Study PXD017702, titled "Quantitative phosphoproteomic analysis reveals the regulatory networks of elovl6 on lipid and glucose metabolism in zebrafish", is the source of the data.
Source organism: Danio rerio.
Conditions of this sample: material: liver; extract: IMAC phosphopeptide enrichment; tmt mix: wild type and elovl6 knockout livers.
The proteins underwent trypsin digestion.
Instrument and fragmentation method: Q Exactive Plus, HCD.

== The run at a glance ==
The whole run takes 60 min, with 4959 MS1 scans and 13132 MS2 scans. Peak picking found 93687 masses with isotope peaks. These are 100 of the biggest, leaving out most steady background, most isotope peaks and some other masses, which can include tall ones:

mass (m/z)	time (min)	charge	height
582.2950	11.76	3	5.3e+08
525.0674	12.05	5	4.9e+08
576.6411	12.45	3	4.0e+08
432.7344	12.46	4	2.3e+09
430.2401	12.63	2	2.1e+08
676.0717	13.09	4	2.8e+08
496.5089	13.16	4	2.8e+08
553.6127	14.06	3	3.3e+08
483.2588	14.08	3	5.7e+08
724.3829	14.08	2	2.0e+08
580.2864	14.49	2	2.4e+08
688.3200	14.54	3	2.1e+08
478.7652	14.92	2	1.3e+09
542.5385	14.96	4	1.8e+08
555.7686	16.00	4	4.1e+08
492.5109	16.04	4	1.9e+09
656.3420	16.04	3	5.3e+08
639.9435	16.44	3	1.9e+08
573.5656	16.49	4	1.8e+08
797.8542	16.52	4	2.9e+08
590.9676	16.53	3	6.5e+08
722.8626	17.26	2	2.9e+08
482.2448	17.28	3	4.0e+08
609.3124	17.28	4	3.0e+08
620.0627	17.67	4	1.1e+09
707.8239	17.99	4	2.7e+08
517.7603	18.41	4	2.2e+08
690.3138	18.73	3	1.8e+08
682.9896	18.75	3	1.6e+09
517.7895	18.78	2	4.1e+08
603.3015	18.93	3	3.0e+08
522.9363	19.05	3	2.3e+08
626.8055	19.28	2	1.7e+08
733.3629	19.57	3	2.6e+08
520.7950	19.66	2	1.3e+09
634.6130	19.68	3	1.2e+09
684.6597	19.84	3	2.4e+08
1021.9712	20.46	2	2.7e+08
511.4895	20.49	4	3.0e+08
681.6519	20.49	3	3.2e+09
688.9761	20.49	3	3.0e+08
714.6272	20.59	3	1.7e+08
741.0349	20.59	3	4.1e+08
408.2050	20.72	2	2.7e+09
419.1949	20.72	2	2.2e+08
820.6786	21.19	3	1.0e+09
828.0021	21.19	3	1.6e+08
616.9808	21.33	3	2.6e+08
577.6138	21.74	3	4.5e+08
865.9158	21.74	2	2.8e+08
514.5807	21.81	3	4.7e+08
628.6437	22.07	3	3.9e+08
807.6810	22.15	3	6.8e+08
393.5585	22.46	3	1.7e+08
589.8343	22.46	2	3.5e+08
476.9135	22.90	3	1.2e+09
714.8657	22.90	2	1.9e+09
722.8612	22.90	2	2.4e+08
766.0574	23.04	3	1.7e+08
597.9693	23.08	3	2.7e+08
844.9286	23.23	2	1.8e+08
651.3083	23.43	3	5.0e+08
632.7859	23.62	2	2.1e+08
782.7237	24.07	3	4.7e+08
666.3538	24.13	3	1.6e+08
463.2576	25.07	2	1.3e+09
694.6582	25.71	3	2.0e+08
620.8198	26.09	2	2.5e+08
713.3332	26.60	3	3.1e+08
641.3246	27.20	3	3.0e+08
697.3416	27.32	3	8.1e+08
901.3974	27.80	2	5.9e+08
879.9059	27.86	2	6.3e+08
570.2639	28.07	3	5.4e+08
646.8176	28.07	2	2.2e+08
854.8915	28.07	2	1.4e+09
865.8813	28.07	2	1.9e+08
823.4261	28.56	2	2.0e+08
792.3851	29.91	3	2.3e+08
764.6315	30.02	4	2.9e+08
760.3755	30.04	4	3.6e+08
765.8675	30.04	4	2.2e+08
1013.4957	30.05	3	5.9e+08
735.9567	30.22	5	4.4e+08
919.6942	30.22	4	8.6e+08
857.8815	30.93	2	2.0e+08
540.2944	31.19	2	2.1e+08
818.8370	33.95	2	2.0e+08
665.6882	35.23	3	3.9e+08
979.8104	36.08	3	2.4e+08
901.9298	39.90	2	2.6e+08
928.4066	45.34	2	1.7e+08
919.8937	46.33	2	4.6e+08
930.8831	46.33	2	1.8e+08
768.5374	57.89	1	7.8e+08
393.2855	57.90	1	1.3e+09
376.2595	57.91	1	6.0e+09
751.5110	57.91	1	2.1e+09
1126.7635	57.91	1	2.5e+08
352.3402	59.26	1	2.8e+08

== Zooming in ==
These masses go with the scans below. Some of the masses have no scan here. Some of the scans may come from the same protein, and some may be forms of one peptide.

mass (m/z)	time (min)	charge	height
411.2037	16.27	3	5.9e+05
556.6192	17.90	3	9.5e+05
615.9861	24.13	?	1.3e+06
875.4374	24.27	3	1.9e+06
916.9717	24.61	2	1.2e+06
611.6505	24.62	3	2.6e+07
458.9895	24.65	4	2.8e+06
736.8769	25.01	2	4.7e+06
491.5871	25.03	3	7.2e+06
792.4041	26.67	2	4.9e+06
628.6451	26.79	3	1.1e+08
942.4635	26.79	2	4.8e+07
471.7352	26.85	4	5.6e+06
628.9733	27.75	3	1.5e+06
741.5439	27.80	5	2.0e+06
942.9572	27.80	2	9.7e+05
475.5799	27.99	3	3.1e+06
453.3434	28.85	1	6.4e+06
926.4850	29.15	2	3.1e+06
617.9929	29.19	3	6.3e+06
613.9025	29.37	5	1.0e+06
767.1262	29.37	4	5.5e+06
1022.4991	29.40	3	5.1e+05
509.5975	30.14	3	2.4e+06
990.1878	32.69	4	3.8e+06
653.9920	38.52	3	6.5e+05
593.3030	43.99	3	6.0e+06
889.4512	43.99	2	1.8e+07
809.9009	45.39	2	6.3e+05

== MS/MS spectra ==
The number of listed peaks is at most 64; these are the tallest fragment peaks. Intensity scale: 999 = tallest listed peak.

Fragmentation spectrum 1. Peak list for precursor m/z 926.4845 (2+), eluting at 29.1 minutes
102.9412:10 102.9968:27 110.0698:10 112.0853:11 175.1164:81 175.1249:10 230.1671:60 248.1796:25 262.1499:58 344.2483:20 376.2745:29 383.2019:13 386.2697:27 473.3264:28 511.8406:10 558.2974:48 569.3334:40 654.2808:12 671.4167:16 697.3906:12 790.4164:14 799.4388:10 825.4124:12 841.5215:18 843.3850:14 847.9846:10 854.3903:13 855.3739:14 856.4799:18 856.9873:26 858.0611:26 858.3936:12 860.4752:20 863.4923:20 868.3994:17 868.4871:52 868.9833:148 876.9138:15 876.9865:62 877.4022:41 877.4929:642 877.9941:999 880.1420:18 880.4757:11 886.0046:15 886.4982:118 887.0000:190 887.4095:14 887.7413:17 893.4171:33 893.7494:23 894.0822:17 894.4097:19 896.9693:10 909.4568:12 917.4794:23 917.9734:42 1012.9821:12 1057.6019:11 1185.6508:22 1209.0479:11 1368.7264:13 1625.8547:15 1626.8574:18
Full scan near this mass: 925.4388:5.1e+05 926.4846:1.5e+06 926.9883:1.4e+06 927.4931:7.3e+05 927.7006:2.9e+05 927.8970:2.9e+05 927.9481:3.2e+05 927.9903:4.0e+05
Ion assignments: 877.99 = p-98(2+) M+1 | 877.49 = p-98(2+) | 175.12 = y1 | 230.17 = tag ion | 917.97 = p-17(2+) | 569.33 = b3-98 | 386.27 = b1 | 917.48 = p-18(2+) | 1185.65 = y11 | 841.52 = y8 | 671.42 = y6 | 1368.73 = y13-98 | 697.39 = b4-98 | 1057.60 = y10 | 112.09 = imm(R-17)
Candidate: [TMT6plex]-RNS[Phospho]QSEAVALQAIR (confidence 0.90)
Source protein: Arf-GAP with GTPase, ANK repeat and PH domain-containing protein 2 isoform X1 (agap2, A0A8M3ANW4)

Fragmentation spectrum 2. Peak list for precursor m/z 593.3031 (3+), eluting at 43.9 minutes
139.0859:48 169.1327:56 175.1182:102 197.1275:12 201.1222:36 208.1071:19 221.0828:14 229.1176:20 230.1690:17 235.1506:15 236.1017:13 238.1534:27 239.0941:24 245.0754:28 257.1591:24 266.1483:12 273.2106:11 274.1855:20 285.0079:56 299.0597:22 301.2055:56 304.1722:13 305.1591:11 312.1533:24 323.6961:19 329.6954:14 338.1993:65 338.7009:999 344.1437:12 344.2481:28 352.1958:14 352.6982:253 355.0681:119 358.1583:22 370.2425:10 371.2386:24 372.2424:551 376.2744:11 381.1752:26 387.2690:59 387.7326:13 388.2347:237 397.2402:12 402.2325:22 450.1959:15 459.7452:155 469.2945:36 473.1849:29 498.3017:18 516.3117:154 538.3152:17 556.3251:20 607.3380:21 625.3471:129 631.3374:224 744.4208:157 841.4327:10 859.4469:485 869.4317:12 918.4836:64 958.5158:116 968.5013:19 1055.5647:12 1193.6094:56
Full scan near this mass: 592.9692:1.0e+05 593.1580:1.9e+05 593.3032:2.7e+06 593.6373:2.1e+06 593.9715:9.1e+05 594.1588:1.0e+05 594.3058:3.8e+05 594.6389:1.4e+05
Ion assignments: 372.24 = b2 | 859.45 = y7 | 631.34 = y5 | 744.42 = y6 | 516.31 = y4 | 625.35 = b5-98 | 958.52 = y8 | 175.12 = y1 | 387.27 = y3 | 301.21 = b1 | 169.13 = internal-PV-28 | 201.12 = internal-DI-28 | 469.29 = b3 | 473.18 = internal-DIDE | 245.08 = internal-DE | 344.25 = a2 | 312.15 = internal-PVD | 257.16 = y2-17 | 358.16 = internal-IDE | 274.19 = y2 | 556.33 = b4 | 229.12 = internal-DI | 498.30 = y4-18 | 538.32 = b4-18 | 230.17 = tag ion | 344.14 = internal-DID | 197.13 = internal-PV | 1055.56 = y9 | 273.21 = a1 | 841.43 = y7-18 | 370.24 = y3-17
Candidate: [TMT6plex]-AAPSS[Phospho]PVDIDELVR (confidence 0.98)
Source protein: Tyrosine-protein kinase BAZ1B (baz1b, A2BIL7)

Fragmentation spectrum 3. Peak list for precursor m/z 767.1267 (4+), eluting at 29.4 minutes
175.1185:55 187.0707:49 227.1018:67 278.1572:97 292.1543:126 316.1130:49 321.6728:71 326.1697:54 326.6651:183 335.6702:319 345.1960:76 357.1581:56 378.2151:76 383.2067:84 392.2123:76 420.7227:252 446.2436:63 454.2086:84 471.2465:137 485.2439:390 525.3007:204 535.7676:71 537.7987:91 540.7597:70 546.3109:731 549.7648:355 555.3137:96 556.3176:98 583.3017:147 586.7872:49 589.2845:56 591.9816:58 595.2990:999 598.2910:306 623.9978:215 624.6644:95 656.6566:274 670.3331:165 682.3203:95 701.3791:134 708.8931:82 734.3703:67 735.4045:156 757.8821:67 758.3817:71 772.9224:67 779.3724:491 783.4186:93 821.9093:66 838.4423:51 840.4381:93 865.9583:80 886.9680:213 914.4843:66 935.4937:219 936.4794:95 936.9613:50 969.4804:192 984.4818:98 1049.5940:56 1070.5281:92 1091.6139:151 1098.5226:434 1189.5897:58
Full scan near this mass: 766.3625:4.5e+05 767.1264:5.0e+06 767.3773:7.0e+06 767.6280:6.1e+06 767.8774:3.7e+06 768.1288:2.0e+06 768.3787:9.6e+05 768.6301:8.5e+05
Ion assignments: 595.30 = y11(2+) | 546.31 = y11-98(2+) | 1098.52 = b8 | 485.24 = b7(2+) | 549.76 = b8(2+) | 335.67 = b4(2+) | 598.29 = b9(2+) | 656.66 = y19(3+) | 420.72 = b6(2+) | 935.49 = y19-98(2+) | 886.97 = y18-98(2+) | 969.48 = b7 | 326.67 = b4-18(2+) | 670.33 = b4 | 1091.61 = y11-98 | 583.30 = b3 | 292.15 = b3(2+) | 984.48 = y19(2+) | 556.32 = y6 | 783.42 = b5 | 840.44 = b6 | 1070.53 = a8 | 383.21 = b5-18(2+) | 454.21 = internal-PPMGA | 708.89 = y14-98(2+) | 392.21 = b5(2+) | 345.20 = b1 | 758.38 = y14(2+) M+1 | 540.76 = b8-18(2+) | 757.88 = y14(2+) | 227.10 = internal-EP | 772.92 = y16-98(2+) | 821.91 = y16(2+) | 446.24 = b2 | 1189.59 = y11 | 357.16 = internal-PMGA | 589.28 = b9-18(2+) | 175.12 = y1 | 326.17 = internal-PLD | 838.44 = y17-98(2+) | 187.07 = internal-GE | 316.11 = internal-GEE | 586.79 = y11-17(2+)
Candidate: [TMT6plex]-DTHSLGEEPPMGAPLDPGRRS[Phospho]PVGGAR (confidence 0.99)
Source protein: SH3 and multiple ankyrin repeat domains protein 3 isoform X1 (shank3b, A0AC58J9H9)

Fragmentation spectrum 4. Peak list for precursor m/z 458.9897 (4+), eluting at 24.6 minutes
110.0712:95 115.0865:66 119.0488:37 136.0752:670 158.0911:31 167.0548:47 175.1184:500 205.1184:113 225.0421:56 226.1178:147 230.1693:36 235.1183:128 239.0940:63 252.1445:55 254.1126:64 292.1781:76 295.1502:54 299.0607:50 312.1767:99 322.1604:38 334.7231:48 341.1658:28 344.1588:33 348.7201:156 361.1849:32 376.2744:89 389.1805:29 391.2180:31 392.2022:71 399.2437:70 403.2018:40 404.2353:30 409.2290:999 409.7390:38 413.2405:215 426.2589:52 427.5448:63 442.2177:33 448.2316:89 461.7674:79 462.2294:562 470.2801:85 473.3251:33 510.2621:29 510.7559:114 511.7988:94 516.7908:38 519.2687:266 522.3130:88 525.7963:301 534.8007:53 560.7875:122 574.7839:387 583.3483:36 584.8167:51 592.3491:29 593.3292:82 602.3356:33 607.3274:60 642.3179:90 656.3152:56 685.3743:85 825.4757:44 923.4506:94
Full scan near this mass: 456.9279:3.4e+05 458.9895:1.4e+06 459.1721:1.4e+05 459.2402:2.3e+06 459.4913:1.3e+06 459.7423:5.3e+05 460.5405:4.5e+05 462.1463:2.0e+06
Ion assignments: 409.23 = y3 | 136.08 = imm(Y) | 462.23 = b5(2+) | 175.12 = y1 | 574.78 = b7(2+) | 525.80 = b7-98(2+) | 413.24 = b5-98(2+) | 348.72 = b4-98(2+) | 226.12 = internal-PQ | 235.12 = internal-PH | 510.76 = b6(2+) | 205.12 = y3(2+) | 312.18 = y2 | 110.07 = imm(H) | 923.45 = b5 | 522.31 = y4 | 685.37 = y5 | 461.77 = b6-98(2+) | 292.18 = b3-98(2+) | 392.20 = y3-17 | 607.33 = b8-98(2+) | 656.32 = b8(2+) | 295.15 = y2-17 | 825.48 = b5-98 | 583.35 = b3-98 | 230.17 = tag ion | 391.22 = y3-18 | 158.09 = y1-17 | 389.18 = internal-PQY | 341.17 = b3(2+)
Candidate: [TMT6plex]-RQS[Phospho]LEPQYLPHR (confidence 0.99)
Source protein: non-specific serine/threonine protein kinase (sik2b, E7F378)

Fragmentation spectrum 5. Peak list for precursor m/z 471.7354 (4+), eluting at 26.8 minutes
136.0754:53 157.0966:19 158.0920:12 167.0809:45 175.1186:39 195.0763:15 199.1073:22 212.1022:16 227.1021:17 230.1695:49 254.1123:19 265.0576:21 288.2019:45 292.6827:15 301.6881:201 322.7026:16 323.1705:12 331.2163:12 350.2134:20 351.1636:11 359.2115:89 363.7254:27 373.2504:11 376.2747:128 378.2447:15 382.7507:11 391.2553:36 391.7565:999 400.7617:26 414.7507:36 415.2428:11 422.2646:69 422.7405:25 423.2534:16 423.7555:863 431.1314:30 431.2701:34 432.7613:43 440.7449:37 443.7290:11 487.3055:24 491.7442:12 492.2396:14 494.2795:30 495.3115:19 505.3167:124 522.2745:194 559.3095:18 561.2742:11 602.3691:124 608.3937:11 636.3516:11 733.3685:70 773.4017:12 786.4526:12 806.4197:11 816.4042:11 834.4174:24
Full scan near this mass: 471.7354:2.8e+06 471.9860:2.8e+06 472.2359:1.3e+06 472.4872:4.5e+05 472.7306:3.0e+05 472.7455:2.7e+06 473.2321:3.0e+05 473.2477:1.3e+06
Ion assignments: 301.69 = y3(2+) | 522.27 = b2 | 376.27 = y1 | 505.32 = y2 | 602.37 = y3 | 359.21 = b1 | 733.37 = b4 | 136.08 = imm(Y) | 230.17 = tag ion | 494.28 = a2 | 487.31 = y2-18 | 834.42 = b5 | 292.68 = y3-18(2+) | 331.22 = a1 | 786.45 = y5 | 816.40 = b5-18 | 806.42 = a5
Candidate: [TMT6plex]-EYPNTPS[Phospho]PSPEK[TMT6plex] (confidence 0.90) / [TMT6plex]-EYPNTPSPS[Phospho]PEK[TMT6plex] (confidence 0.05)
Too few site-determining ions to place the modification firmly.
Source protein: Pyridoxal phosphate homeostasis protein (plpbp, B1H1M3)

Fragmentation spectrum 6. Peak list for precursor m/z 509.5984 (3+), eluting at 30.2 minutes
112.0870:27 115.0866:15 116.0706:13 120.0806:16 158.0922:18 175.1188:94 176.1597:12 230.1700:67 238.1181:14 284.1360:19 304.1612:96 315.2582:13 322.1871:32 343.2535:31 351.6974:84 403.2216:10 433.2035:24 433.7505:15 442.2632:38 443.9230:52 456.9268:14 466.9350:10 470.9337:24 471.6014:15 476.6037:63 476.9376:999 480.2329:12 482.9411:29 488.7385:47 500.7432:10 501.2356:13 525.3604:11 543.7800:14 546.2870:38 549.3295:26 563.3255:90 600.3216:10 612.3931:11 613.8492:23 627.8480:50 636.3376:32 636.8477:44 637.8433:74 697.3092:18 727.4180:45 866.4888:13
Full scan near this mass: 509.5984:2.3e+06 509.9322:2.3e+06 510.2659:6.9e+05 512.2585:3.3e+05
Ion assignments: 476.94 = p-98(3+) | 304.16 = y2 | 175.12 = y1 | 563.33 = b8-98(2+) | 351.70 = y5(2+) | 230.17 = tag ion | 627.85 = b9-98(2+) | 727.42 = b5-98 | 546.29 = y4 | 442.26 = b6-98(2+) | 343.25 = b1 | 112.09 = imm(R-17) | 433.20 = y3 | 158.09 = y1-17 | 543.78 = y9-98(2+) | 315.26 = a1 | 612.39 = b4-98 | 525.36 = b3-98
Candidate: [TMT6plex]-LLS[Phospho]SDRLEER (confidence 0.80) / [TMT6plex]-LLSS[Phospho]DRLEER (confidence 0.20)
Too few site-determining ions to place the modification firmly.
Source protein: A-kinase anchor protein 9 isoform X1 (akap9, A0AC58HZH7)

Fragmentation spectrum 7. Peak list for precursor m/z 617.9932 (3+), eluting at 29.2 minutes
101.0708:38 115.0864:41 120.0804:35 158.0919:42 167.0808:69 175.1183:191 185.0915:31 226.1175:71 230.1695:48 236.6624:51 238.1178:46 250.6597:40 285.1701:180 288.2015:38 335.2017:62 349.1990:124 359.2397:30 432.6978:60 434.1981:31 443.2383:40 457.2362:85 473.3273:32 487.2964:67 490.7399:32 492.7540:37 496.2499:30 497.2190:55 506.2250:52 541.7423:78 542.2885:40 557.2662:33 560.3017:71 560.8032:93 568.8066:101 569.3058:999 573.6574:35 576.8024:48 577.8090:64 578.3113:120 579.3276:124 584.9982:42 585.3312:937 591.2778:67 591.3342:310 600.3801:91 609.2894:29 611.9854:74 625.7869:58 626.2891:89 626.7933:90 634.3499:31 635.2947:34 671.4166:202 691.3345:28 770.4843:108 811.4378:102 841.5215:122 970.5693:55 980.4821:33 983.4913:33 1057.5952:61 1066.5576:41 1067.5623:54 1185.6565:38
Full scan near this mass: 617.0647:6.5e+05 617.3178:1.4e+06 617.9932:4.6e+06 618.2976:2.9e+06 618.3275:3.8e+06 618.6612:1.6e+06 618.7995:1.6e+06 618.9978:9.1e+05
The same neutral mass as scan 1, in a different charge state and at about the same time. Recurring here: scan 1's y1, y6, y8, y10 and y11.
Ion assignments: 585.33 = p-98(3+) | 671.42 = y6 | 175.12 = y1 | 285.17 = b3-98(2+) | 349.20 = b4-98(2+) | 841.52 = y8 | 770.48 = y7 | 600.38 = y5 | 626.79 = b9(2+) | 457.24 = b6-98(2+) | 541.74 = b7(2+) | 611.99 = p-18(3+) | 487.30 = y4 | 591.28 = b8(2+) | 577.81 = b9-98(2+) | 1057.60 = y10 | 432.70 = b5-18(2+) | 497.22 = b6-18(2+) | 970.57 = y9 | 506.23 = b6(2+) | 230.17 = tag ion | 158.09 = y1-17 | 542.29 = b8-98(2+) | 250.66 = b2(2+) | 1185.66 = y11 | 288.20 = y2 | 101.07 = imm(Q) | 492.75 = b7-98(2+) | 634.35 = b10-98(2+) | 359.24 = y3
Candidate: [TMT6plex]-RNS[Phospho]QSEAVALQAIR (confidence 0.99)
Source protein: Arf-GAP with GTPase, ANK repeat and PH domain-containing protein 2 isoform X1 (agap2, A0A8M3ANW4)

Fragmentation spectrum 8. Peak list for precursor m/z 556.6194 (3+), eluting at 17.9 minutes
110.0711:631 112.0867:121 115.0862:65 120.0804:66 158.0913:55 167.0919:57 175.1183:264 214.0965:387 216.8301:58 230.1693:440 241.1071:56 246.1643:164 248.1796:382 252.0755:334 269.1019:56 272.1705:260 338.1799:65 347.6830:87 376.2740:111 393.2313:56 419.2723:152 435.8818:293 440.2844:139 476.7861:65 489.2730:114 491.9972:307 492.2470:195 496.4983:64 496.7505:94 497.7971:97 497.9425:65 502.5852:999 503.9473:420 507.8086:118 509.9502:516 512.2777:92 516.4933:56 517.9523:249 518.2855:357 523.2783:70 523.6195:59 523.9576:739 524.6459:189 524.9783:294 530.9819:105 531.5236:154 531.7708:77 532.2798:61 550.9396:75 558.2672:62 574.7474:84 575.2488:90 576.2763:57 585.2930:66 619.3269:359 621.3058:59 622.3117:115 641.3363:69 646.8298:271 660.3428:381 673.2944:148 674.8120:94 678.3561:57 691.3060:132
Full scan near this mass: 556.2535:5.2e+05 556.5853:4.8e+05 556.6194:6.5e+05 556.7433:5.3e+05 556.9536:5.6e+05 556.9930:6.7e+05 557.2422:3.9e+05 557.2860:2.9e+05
Ion assignments: none
Candidate: unknown

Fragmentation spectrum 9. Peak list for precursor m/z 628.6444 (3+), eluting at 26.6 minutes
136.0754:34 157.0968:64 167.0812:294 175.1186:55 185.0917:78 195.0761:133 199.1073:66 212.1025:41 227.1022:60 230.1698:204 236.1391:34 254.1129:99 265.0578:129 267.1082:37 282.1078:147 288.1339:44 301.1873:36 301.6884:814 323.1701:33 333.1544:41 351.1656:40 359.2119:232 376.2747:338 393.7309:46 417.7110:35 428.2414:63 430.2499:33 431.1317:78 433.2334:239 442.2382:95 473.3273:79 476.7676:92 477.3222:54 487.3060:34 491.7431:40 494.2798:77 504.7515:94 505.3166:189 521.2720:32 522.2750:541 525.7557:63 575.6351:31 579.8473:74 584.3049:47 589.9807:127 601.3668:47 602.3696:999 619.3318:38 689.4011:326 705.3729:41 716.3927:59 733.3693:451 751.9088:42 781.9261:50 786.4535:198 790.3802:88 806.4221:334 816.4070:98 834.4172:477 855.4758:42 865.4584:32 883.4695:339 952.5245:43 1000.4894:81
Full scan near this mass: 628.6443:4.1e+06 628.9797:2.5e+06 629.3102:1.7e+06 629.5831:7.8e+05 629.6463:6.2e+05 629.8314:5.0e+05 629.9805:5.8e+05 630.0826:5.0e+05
Same neutral mass as scan 5, at another charge and at about the same time. Recurring here: scan 5's b2, b4, b5, y1, y2, y3, y3(2+) and y5.
Ion assignments: 602.37 = y3 | 301.69 = y3(2+) | 522.28 = b2 | 834.42 = b5 | 733.37 = b4 | 376.27 = y1 | 806.42 = a5 | 689.40 = y4 | 167.08 = internal-PS-18 | 359.21 = b1 | 230.17 = tag ion | 786.45 = y5 | 505.32 = y2 | 265.06 = internal-PS[Phospho] | 816.41 = b5-18 | 476.77 = y7-98(2+) | 1000.49 = b7-98 | 185.09 = internal-PS | 494.28 = a2 | 199.11 = internal-TP | 157.10 = internal-PS-28 | 428.24 = y6-98(2+) | 525.76 = y7(2+) | 227.10 = internal-PE | 393.73 = y5(2+) | 952.52 = y7-98 | 855.48 = y6-98 | 705.37 = a4 | 212.10 = internal-PN | 619.33 = b3 | 487.31 = y2-18 | 136.08 = imm(Y)
Candidate: [TMT6plex]-EYPNTPS[Phospho]PSPEK[TMT6plex] (confidence 0.99)
Source protein: Pyridoxal phosphate homeostasis protein (plpbp, B1H1M3)

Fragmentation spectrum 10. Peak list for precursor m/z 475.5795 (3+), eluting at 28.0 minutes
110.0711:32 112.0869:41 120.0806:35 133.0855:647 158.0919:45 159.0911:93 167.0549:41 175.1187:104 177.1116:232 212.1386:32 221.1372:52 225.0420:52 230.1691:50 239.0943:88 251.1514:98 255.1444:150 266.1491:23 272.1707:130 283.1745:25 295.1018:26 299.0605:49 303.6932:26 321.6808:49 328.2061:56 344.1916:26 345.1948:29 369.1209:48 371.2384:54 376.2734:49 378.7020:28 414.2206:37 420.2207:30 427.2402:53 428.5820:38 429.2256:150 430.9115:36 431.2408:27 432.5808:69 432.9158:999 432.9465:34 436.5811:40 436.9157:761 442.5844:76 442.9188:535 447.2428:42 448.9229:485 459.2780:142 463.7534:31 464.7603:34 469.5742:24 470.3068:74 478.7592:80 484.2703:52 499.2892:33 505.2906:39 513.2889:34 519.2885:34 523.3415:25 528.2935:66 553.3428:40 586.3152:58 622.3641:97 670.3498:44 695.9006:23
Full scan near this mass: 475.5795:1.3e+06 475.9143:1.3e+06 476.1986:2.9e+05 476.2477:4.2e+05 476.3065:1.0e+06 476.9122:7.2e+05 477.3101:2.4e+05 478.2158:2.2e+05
Ion assignments: 442.92 = p-98(3+) | 429.23 = b5-98(2+) | 255.14 = y2-17 | 272.17 = y2 | 175.12 = y1 | 251.15 = b2(2+) | 159.09 = imm(W) | 478.76 = b6-98(2+) | 470.31 = y4 | 528.29 = b7-98(2+) | 371.24 = y3 | 484.27 = b2-17 | 230.17 = tag ion | 158.09 = y1-17 | 670.35 = b3-17 | 112.09 = imm(R-17) | 553.34 = y5-18 | 345.19 = b1 | 378.70 = b4-98(2+) | 344.19 = b3(2+) | 469.57 = p-18(3+)
Candidate: [TMT6plex]-DRWS[Phospho]TVVPR (confidence 0.60) / [TMT6plex]-DRWST[Phospho]VVPR (confidence 0.35)
Too few site-determining ions to place the modification firmly.
Source protein: Transient receptor potential cation channel subfamily V member 4 isoform X1 (trpv4, A0A8M2BCH8)

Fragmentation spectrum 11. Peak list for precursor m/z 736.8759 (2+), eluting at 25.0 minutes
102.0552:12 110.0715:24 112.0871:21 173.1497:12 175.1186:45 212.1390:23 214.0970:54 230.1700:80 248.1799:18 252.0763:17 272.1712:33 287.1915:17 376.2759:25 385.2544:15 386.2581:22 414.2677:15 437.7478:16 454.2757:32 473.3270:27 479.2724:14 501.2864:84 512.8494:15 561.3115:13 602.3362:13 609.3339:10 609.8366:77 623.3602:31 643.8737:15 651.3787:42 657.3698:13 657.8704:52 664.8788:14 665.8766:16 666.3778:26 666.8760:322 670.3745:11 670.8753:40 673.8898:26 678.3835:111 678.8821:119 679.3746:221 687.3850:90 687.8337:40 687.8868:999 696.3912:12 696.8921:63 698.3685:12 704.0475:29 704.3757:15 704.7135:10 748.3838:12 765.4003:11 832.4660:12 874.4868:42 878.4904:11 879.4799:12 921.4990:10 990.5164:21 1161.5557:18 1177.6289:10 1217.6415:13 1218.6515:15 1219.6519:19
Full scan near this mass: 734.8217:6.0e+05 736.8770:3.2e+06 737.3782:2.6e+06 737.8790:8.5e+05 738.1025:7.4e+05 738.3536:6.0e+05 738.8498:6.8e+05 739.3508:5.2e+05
Ion assignments: 687.89 = p-98(2+) | 501.29 = b3 | 230.17 = tag ion | 175.12 = y1 | 874.49 = y7-98 | 272.17 = y2 | 454.28 = y4-98 | 386.26 = b2 | 990.52 = b7-98 | 112.09 = imm(R-17) | 287.19 = b1 | 437.75 = y7-98(2+) | 385.25 = y3 | 602.34 = b4 | 765.40 = b5 | 921.50 = b6
Candidate: [TMT6plex]-GVDTYRS[Phospho]LPR (confidence 0.99)
Source protein: Par-3 family cell polarity regulator alpha, b isoform 1 (pard3ab, A0AB13A9K4)

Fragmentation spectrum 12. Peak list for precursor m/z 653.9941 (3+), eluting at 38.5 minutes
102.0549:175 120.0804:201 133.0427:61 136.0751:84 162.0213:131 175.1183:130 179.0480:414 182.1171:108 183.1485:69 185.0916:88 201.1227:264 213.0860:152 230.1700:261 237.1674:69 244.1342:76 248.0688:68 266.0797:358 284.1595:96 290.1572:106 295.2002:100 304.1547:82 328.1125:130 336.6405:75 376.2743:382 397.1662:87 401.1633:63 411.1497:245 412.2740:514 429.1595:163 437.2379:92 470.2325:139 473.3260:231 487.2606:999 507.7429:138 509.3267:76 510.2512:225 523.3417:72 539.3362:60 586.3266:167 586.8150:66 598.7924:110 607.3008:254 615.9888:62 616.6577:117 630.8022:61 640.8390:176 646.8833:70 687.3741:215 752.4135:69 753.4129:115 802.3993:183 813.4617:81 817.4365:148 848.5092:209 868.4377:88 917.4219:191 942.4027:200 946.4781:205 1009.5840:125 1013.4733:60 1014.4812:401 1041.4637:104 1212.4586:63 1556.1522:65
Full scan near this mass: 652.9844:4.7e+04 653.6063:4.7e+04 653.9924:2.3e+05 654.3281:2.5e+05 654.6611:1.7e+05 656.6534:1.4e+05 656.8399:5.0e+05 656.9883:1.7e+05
Ion assignments: 487.26 = y4 | 412.27 = b2-98 | 1014.48 = y9 | 201.12 = internal-TV | 230.17 = tag ion | 607.30 = b3 | 510.25 = b2 | 687.37 = y6 | 848.51 = b6-98 | 946.48 = b6 | 917.42 = y8 | 802.40 = y7 | 102.05 = imm(E) | 586.33 = y5 | 429.16 = internal-PDDT | 213.09 = internal-PD | 817.44 = b5 | 470.23 = y4-17 | 507.74 = y9(2+) | 175.12 = y1 | 328.11 = internal-PDD | 284.16 = internal-VPS | 437.24 = internal-PPLE | 185.09 = internal-PS | 397.17 = b1 | 509.33 = b3-98 | 244.13 = y4(2+)
Candidate: [TMT6plex]-S[Phospho]LPPLEPDDTVPSQR (confidence 0.99)
Source protein: SH3 and multiple ankyrin repeat domains protein 3 isoform X1 (shank3b, A0AC58J9H9)

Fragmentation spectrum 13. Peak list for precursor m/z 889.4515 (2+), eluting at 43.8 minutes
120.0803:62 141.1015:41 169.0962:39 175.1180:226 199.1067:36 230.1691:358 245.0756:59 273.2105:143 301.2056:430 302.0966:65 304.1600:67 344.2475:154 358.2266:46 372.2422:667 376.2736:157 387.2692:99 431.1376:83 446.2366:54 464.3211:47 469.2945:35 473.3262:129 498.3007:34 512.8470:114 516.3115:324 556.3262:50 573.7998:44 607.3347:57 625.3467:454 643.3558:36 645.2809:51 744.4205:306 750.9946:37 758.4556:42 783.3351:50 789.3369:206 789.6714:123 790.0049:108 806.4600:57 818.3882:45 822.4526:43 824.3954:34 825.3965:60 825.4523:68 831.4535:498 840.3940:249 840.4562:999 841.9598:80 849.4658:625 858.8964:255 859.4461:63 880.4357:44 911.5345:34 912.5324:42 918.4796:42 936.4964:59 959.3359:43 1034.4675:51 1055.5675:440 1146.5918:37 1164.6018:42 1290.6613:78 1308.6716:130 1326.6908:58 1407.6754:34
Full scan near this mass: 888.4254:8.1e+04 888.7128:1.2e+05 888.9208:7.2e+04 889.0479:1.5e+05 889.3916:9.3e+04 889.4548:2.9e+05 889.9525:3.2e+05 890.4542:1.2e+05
Same neutral mass as scan 2, at another charge and at about the same time. Recurring here: scan 2's b3, b4, y1, y3, y4, y6, y7 and y9.
Ion assignments: 840.46 = p-98(2+) | 372.24 = b2 | 625.35 = b5-98 | 1055.57 = y9 | 301.21 = b1 | 230.17 = tag ion | 516.31 = y4 | 744.42 = y6 | 175.12 = y1 | 344.25 = a2 | 273.21 = a1 | 1308.67 = y12-98 | 387.27 = y3 | 859.45 = y7 | 245.08 = internal-DE | 936.50 = b8-98 | 1034.47 = b8 | 556.33 = b4 | 880.44 = p-18(2+) | 1164.60 = b10-98 | 141.10 = internal-AP-28 | 169.10 = internal-AP | 469.29 = b3 | 498.30 = y4-18
Candidate: [TMT6plex]-AAPSS[Phospho]PVDIDELVR (confidence 0.99)
Source protein: Tyrosine-protein kinase BAZ1B (baz1b, A2BIL7)

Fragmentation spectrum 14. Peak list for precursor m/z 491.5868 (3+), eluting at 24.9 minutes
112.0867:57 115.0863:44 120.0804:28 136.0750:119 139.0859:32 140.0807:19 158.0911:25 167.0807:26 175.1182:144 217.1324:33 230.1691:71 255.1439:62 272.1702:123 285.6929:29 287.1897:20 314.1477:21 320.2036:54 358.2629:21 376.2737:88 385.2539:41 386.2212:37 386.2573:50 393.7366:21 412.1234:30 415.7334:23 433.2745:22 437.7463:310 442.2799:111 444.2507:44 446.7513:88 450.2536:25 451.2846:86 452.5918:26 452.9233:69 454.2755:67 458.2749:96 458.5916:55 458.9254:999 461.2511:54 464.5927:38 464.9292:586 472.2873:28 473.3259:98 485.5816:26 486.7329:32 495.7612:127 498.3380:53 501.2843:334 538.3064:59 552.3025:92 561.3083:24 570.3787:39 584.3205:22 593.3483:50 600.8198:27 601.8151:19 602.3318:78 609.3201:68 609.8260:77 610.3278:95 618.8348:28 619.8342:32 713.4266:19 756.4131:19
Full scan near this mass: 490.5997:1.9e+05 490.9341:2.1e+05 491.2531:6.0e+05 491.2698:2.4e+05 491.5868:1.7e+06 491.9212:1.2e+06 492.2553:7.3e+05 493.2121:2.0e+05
Same neutral mass as scan 11, in a different charge state and at about the same time. The peaks in common include scan 11's b1, b2, b3, b4, y1, y2 and y3.
Ion assignments: 458.93 = p-98(3+) | 501.28 = b3 | 437.75 = y7-98(2+) | 175.12 = y1 | 495.76 = b7-98(2+) | 272.17 = y2 | 136.08 = imm(Y) | 552.30 = b8-98(2+) | 602.33 = b4 | 230.17 = tag ion | 454.28 = y4-98 | 255.14 = y2-17 | 112.09 = imm(R-17) | 461.25 = b6(2+) | 386.26 = b2 | 385.25 = y3 | 486.73 = y7(2+) | 485.58 = p-18(3+) | 158.09 = y1-17 | 584.32 = b4-18 | 358.26 = a2 | 287.19 = b1
Candidate: [TMT6plex]-GVDTYRS[Phospho]LPR (confidence 0.99)
Source protein: Par-3 family cell polarity regulator alpha, b isoform 1 (pard3ab, A0AB13A9K4)

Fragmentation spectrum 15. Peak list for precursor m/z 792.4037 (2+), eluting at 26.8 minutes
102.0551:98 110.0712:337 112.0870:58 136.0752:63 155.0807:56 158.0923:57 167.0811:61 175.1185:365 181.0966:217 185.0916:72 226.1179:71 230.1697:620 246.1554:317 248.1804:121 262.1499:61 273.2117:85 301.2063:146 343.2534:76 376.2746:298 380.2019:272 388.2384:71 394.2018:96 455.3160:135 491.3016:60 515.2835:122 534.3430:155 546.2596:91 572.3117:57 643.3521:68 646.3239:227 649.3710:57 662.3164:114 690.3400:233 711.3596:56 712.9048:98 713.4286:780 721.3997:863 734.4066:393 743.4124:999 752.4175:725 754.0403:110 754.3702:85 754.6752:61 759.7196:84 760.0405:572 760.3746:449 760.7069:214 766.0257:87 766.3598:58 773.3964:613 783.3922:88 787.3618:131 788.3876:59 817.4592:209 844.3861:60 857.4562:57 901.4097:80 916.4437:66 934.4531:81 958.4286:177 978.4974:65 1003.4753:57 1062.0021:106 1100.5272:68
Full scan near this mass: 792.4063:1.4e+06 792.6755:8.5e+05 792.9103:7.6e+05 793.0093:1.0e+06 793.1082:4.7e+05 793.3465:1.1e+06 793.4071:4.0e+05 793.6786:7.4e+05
Ion assignments: 743.41 = p-98(2+) | 713.43 = y6 | 230.17 = tag ion | 773.40 = b7-98 | 175.12 = y1 | 301.21 = b1 | 783.39 = p-18(2+) | 273.21 = a1 | 388.24 = b2 | 262.15 = y2 | 112.09 = imm(R-17) | 158.09 = y1-17
Candidate: [TMT6plex]-ASGGSTT[Phospho]PQILSR (confidence 0.45) / [TMT6plex]-ASGGS[Phospho]TTPQILSR (confidence 0.25) / [TMT6plex]-ASGGST[Phospho]TPQILSR (confidence 0.15)
Too few site-determining ions to place the modification firmly.
Source protein: A-kinase anchor protein 9 isoform X1 (akap9, A0AC58HZH7)

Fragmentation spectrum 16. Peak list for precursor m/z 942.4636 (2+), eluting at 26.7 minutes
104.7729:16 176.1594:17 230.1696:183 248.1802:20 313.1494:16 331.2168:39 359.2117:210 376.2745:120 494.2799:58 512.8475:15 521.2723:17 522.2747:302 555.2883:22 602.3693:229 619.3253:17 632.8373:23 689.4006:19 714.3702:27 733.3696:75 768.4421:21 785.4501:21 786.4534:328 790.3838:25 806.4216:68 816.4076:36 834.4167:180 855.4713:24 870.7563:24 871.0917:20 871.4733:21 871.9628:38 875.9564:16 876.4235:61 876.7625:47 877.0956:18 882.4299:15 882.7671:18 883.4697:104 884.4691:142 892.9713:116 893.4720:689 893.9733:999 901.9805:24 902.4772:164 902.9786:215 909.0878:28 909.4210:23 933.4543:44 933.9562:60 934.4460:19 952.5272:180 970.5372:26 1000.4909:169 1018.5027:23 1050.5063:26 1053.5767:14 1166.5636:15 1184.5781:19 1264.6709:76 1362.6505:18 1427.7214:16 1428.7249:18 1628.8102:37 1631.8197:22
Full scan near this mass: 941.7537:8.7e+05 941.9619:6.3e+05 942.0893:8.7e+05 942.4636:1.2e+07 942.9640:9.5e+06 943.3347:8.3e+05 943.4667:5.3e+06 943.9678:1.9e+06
The same neutral mass as scan 5, in a different charge state and at about the same time. Recurring here: scan 5's b1, b2, b4, b5, y1, y3 and y5.
Ion assignments: 893.97 = p-98(2+) M+1 | 893.47 = p-98(2+) | 786.45 = y5 | 522.27 = b2 | 602.37 = y3 | 359.21 = b1 | 230.17 = tag ion | 952.53 = y7-98 | 834.42 = b5 | 1000.49 = b7-98 | 376.27 = y1 | 1264.67 = y10-98 | 733.37 = b4 | 806.42 = a5 | 933.96 = p-18(2+) M+1 | 494.28 = a2 | 933.45 = p-18(2+) | 331.22 = a1 | 816.41 = b5-18 | 714.37 = y11-98(2+) | 1050.51 = y7 | 855.47 = y6-98 | 632.84 = y10-98(2+) | 768.44 = y5-18 | 689.40 = y4 | 1184.58 = b9-98 | 1428.72 = y11-98 M+1 | 1362.65 = y10 | 619.33 = b3 | 313.15 = internal-PNT | 1427.72 = y11-98 | 1053.58 = y8-98
Candidate: [TMT6plex]-EYPNTPS[Phospho]PSPEK[TMT6plex] (confidence 0.98)
Source protein: Pyridoxal phosphate homeostasis protein (plpbp, B1H1M3)

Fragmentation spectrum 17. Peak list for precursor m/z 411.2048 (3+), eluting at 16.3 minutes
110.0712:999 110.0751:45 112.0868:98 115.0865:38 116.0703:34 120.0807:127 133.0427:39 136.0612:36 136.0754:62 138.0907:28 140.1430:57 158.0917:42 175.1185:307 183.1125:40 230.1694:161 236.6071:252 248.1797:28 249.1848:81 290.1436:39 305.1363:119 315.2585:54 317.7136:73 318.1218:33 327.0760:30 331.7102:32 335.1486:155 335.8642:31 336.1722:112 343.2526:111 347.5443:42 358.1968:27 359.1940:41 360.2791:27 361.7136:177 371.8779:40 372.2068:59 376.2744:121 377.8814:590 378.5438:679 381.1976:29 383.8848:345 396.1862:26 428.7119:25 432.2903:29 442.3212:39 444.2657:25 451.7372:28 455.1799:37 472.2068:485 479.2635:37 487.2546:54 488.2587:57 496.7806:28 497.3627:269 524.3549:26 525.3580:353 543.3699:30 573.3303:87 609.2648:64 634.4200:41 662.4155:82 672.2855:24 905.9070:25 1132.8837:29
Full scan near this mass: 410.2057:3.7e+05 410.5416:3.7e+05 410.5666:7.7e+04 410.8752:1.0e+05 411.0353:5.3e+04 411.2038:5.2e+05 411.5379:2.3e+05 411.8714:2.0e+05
Ion assignments: 110.07 = imm(H) | 378.54 = p-98(3+) | 472.21 = y3 | 525.36 = b3-98 | 175.12 = y1 | 236.61 = y3(2+) | 230.17 = tag ion | 335.15 = y2 | 305.14 = y4(2+) | 343.25 = b1 | 112.09 = imm(R-17) | 662.42 = b4-98 | 609.26 = y4 | 315.26 = a1 | 158.09 = y1-17 | 133.04 = imm(C(cam)) | 455.18 = y3-17 | 318.12 = y2-17 | 331.71 = b4-98(2+) | 396.19 = y6-98(2+)
Candidate: [TMT6plex]-LS[Phospho]IHHC[Carbamidomethyl]R (confidence 0.80)
Source protein: Zinc finger FYVE domain-containing protein 1 (zfyve1, E7F242), if the peptide is right

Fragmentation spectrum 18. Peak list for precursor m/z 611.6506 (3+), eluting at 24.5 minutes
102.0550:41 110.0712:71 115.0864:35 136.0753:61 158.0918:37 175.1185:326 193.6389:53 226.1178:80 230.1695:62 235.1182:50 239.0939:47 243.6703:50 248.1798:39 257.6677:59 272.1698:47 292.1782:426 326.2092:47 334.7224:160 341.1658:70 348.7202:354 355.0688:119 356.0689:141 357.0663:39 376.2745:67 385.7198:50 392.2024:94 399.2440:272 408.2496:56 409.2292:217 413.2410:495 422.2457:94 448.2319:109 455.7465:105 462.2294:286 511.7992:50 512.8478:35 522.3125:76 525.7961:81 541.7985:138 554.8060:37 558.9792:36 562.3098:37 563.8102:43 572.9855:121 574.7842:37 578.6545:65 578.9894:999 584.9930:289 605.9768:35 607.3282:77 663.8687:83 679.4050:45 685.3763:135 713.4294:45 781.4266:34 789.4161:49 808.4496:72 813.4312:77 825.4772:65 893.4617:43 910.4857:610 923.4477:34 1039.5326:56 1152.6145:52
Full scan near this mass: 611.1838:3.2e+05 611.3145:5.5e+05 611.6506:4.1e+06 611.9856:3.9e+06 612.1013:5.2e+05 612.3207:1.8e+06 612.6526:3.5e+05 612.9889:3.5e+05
Same neutral mass as scan 4, at another charge and at about the same time. Shared peaks include that scan's b3(2+), b5, b5(2+), b7(2+), y1, y3, y4 and y5.
Ion assignments: 578.99 = p-98(3+) | 910.49 = y7 | 413.24 = b5-98(2+) | 292.18 = b3-98(2+) | 348.72 = b4-98(2+) | 175.12 = y1 | 462.23 = b5(2+) | 409.23 = y3 | 685.38 = y5 | 455.75 = y7(2+) | 392.20 = y3-17 | 663.87 = b9-98(2+) | 525.80 = b7-98(2+) | 226.12 = internal-PQ | 607.33 = b8-98(2+) | 813.43 = y6 | 522.31 = y4 | 110.07 = imm(H) | 341.17 = b3(2+) | 825.48 = b5-98 | 230.17 = tag ion | 136.08 = imm(Y) | 257.67 = b2(2+) | 1039.53 = y8 | 193.64 = b1(2+) | 1152.61 = y9 | 235.12 = internal-PH | 893.46 = y7-17 | 102.06 = imm(E) | 574.78 = b7(2+) | 158.09 = y1-17 | 605.98 = p-17(3+) | 923.45 = b5
Candidate: [TMT6plex]-RQS[Phospho]LEPQYLPHR (confidence 0.99)
Source protein: non-specific serine/threonine protein kinase (sik2b, E7F378)

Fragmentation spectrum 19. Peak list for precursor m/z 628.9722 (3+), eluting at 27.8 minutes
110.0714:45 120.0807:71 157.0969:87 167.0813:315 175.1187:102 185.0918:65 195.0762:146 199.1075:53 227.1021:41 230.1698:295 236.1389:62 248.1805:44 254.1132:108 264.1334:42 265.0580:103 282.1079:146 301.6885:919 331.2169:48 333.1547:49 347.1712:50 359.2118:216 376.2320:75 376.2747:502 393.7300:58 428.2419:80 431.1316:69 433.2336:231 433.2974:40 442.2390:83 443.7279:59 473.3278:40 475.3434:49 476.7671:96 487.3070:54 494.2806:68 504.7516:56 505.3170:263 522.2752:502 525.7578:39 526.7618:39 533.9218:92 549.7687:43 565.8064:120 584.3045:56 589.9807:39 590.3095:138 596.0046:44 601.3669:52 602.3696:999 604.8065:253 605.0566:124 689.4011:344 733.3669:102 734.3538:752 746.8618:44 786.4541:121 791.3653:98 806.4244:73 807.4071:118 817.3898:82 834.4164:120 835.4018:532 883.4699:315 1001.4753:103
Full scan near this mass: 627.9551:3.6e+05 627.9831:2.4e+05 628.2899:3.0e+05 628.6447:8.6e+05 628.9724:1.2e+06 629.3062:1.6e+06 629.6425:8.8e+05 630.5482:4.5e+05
Compared with scan 16, the neutral mass is about 0.98 Da heavier. The peaks in common include that scan's b1, b2, y1, y3, y4 and y5. Moved by the same mass: that scan's b4 to 734.35, b5 to 835.40.
Ion assignments: 602.37 = y3 | 301.69 = y3(2+) | 734.35 = b4 | 835.40 = b5 | 376.27 = y1 | 522.28 = b2 | 689.40 = y4 | 167.08 = internal-PS-18 | 230.17 = tag ion | 505.32 = y2 | 359.21 = b1 | 786.45 = y5 | 807.41 = a5 | 265.06 = internal-PS[Phospho] | 1001.48 = b7-98 | 476.77 = y7-98(2+) | 157.10 = internal-PS-28 | 817.39 = b5-18 | 428.24 = y6-98(2+) | 494.28 = a2 | 185.09 = internal-PS | 393.73 = y5(2+) | 487.31 = y2-18 | 199.11 = internal-TP | 331.22 = a1 | 227.10 = internal-PE | 525.76 = y7(2+)
Candidate: [TMT6plex]-EYPN[Deamidated]TPS[Phospho]PSPEK[TMT6plex] (confidence 0.90)
Source protein: Pyridoxal phosphate homeostasis protein (plpbp, B1H1M3)

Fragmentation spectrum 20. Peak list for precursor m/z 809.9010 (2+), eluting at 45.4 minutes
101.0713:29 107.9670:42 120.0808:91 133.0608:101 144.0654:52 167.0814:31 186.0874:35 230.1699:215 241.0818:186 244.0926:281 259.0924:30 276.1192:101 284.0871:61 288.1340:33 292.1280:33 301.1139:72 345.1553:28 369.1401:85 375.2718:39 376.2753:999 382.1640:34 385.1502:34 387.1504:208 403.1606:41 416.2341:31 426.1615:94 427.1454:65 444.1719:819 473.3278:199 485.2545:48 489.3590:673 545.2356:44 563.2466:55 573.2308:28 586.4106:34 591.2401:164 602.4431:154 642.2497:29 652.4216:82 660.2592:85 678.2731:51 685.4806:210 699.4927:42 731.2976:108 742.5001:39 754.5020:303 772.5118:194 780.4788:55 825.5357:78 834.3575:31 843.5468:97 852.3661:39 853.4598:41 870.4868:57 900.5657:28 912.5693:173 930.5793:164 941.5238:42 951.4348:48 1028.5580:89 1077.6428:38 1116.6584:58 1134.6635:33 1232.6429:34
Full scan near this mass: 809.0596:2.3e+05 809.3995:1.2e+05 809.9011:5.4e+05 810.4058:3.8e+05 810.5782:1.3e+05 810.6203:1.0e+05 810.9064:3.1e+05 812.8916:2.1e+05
Ion assignments: 376.28 = y1 | 444.17 = b4 | 489.36 = y2 | 244.09 = internal-DQ | 230.17 = tag ion | 685.48 = y4-98 | 387.15 = b3 | 772.51 = y5-98 | 241.08 = b2-18 | 930.58 = y7-98 | 591.24 = b5 | 602.44 = y3 | 731.30 = b7-18 | 843.55 = y6-98 | 426.16 = b4-18 | 120.08 = imm(F) | 1028.56 = y7 | 660.26 = b6-18 | 369.14 = b3-18 | 301.11 = internal-DQG | 427.15 = b4-17 | 870.49 = y5 | 563.25 = a5 | 144.07 = b1 | 678.27 = b6 | 941.52 = y6 | 853.46 = y5-17 | 1077.64 = y8-98 | 186.09 = internal-QG | 1232.64 = y9 | 292.13 = internal-GFS | 1134.66 = y9-98 | 259.09 = b2 | 101.07 = imm(Q) | 573.23 = b5-18
Candidate: [Acetyl]-TDQGFSAST[Phospho]LLK[TMT6plex] (confidence 0.80) / [Acetyl]-TDQGFSAS[Phospho]TLLK[TMT6plex] (confidence 0.15)
Too few site-determining ions to place the modification firmly.
Source protein: Transient receptor potential cation channel subfamily V member 4 isoform X1 (trpv4, A0A8M2BCH8)

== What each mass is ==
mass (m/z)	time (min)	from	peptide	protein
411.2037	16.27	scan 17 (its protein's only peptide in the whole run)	[TMT6plex]-LS[Phospho]IHHC[Carbamidomethyl]R (uncertain)	zfyve1, if the peptide is right (rests on one peptide)
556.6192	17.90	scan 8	unknown	-
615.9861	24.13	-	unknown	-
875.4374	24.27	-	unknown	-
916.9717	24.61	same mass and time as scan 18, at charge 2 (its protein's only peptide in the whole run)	[TMT6plex]-RQS[Phospho]LEPQYLPHR	sik2b (rests on one peptide)
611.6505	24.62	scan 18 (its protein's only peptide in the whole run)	[TMT6plex]-RQS[Phospho]LEPQYLPHR	sik2b (rests on one peptide)
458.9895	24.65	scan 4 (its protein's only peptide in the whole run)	[TMT6plex]-RQS[Phospho]LEPQYLPHR	sik2b (rests on one peptide)
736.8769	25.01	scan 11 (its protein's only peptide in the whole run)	[TMT6plex]-GVDTYRS[Phospho]LPR	pard3ab (rests on one peptide)
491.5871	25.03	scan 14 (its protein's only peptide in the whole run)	[TMT6plex]-GVDTYRS[Phospho]LPR	pard3ab (rests on one peptide)
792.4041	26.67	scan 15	[TMT6plex]-ASGGSTT[Phospho]PQILSR (site uncertain)	akap9
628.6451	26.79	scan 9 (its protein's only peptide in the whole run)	[TMT6plex]-EYPNTPS[Phospho]PSPEK[TMT6plex]	plpbp (rests on one peptide)
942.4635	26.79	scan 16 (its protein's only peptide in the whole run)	[TMT6plex]-EYPNTPS[Phospho]PSPEK[TMT6plex]	plpbp (rests on one peptide)
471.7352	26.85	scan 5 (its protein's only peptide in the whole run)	[TMT6plex]-EYPNTPS[Phospho]PSPEK[TMT6plex] (site uncertain)	plpbp (rests on one peptide)
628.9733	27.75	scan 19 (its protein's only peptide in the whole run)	[TMT6plex]-EYPN[Deamidated]TPS[Phospho]PSPEK[TMT6plex]	plpbp (rests on one peptide)
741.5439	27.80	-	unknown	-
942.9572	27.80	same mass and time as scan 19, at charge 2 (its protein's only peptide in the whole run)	[TMT6plex]-EYPN[Deamidated]TPS[Phospho]PSPEK[TMT6plex]	plpbp (rests on one peptide)
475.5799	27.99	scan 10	[TMT6plex]-DRWS[Phospho]TVVPR (site uncertain)	trpv4
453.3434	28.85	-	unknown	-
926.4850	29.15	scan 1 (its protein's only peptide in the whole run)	[TMT6plex]-RNS[Phospho]QSEAVALQAIR	agap2 (rests on one peptide)
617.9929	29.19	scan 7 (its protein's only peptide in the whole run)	[TMT6plex]-RNS[Phospho]QSEAVALQAIR	agap2 (rests on one peptide)
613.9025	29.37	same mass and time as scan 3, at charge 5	[TMT6plex]-DTHSLGEEPPMGAPLDPGRRS[Phospho]PVGGAR	shank3b
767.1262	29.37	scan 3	[TMT6plex]-DTHSLGEEPPMGAPLDPGRRS[Phospho]PVGGAR	shank3b
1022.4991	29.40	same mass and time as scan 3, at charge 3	[TMT6plex]-DTHSLGEEPPMGAPLDPGRRS[Phospho]PVGGAR	shank3b
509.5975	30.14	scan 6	[TMT6plex]-LLS[Phospho]SDRLEER (site uncertain)	akap9
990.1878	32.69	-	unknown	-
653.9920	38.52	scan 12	[TMT6plex]-S[Phospho]LPPLEPDDTVPSQR	shank3b
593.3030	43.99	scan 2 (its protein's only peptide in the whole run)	[TMT6plex]-AAPSS[Phospho]PVDIDELVR	baz1b (rests on one peptide)
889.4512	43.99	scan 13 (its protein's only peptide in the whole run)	[TMT6plex]-AAPSS[Phospho]PVDIDELVR	baz1b (rests on one peptide)
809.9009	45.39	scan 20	[Acetyl]-TDQGFSAST[Phospho]LLK[TMT6plex] (site uncertain)	trpv4

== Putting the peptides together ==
- Scans 3 and 12: 2 peptides of SH3 and multiple ankyrin repeat domains protein 3 isoform X1 (shank3b, A0AC58J9H9). These scans cover residues 436-450 and 1419-1445 of its 1643 residues.
- Scans 6 and 15: 2 peptides of A-kinase anchor protein 9 isoform X1 (akap9, A0AC58HZH7). These scans cover residues 2919-2928 and 3653-3665 of its 3772 residues.
- Scans 10 and 20: 2 peptides of Transient receptor potential cation channel subfamily V member 4 isoform X1 (trpv4, A0A8M2BCH8). These scans cover residues 2-13 and 823-831 of its 859 residues.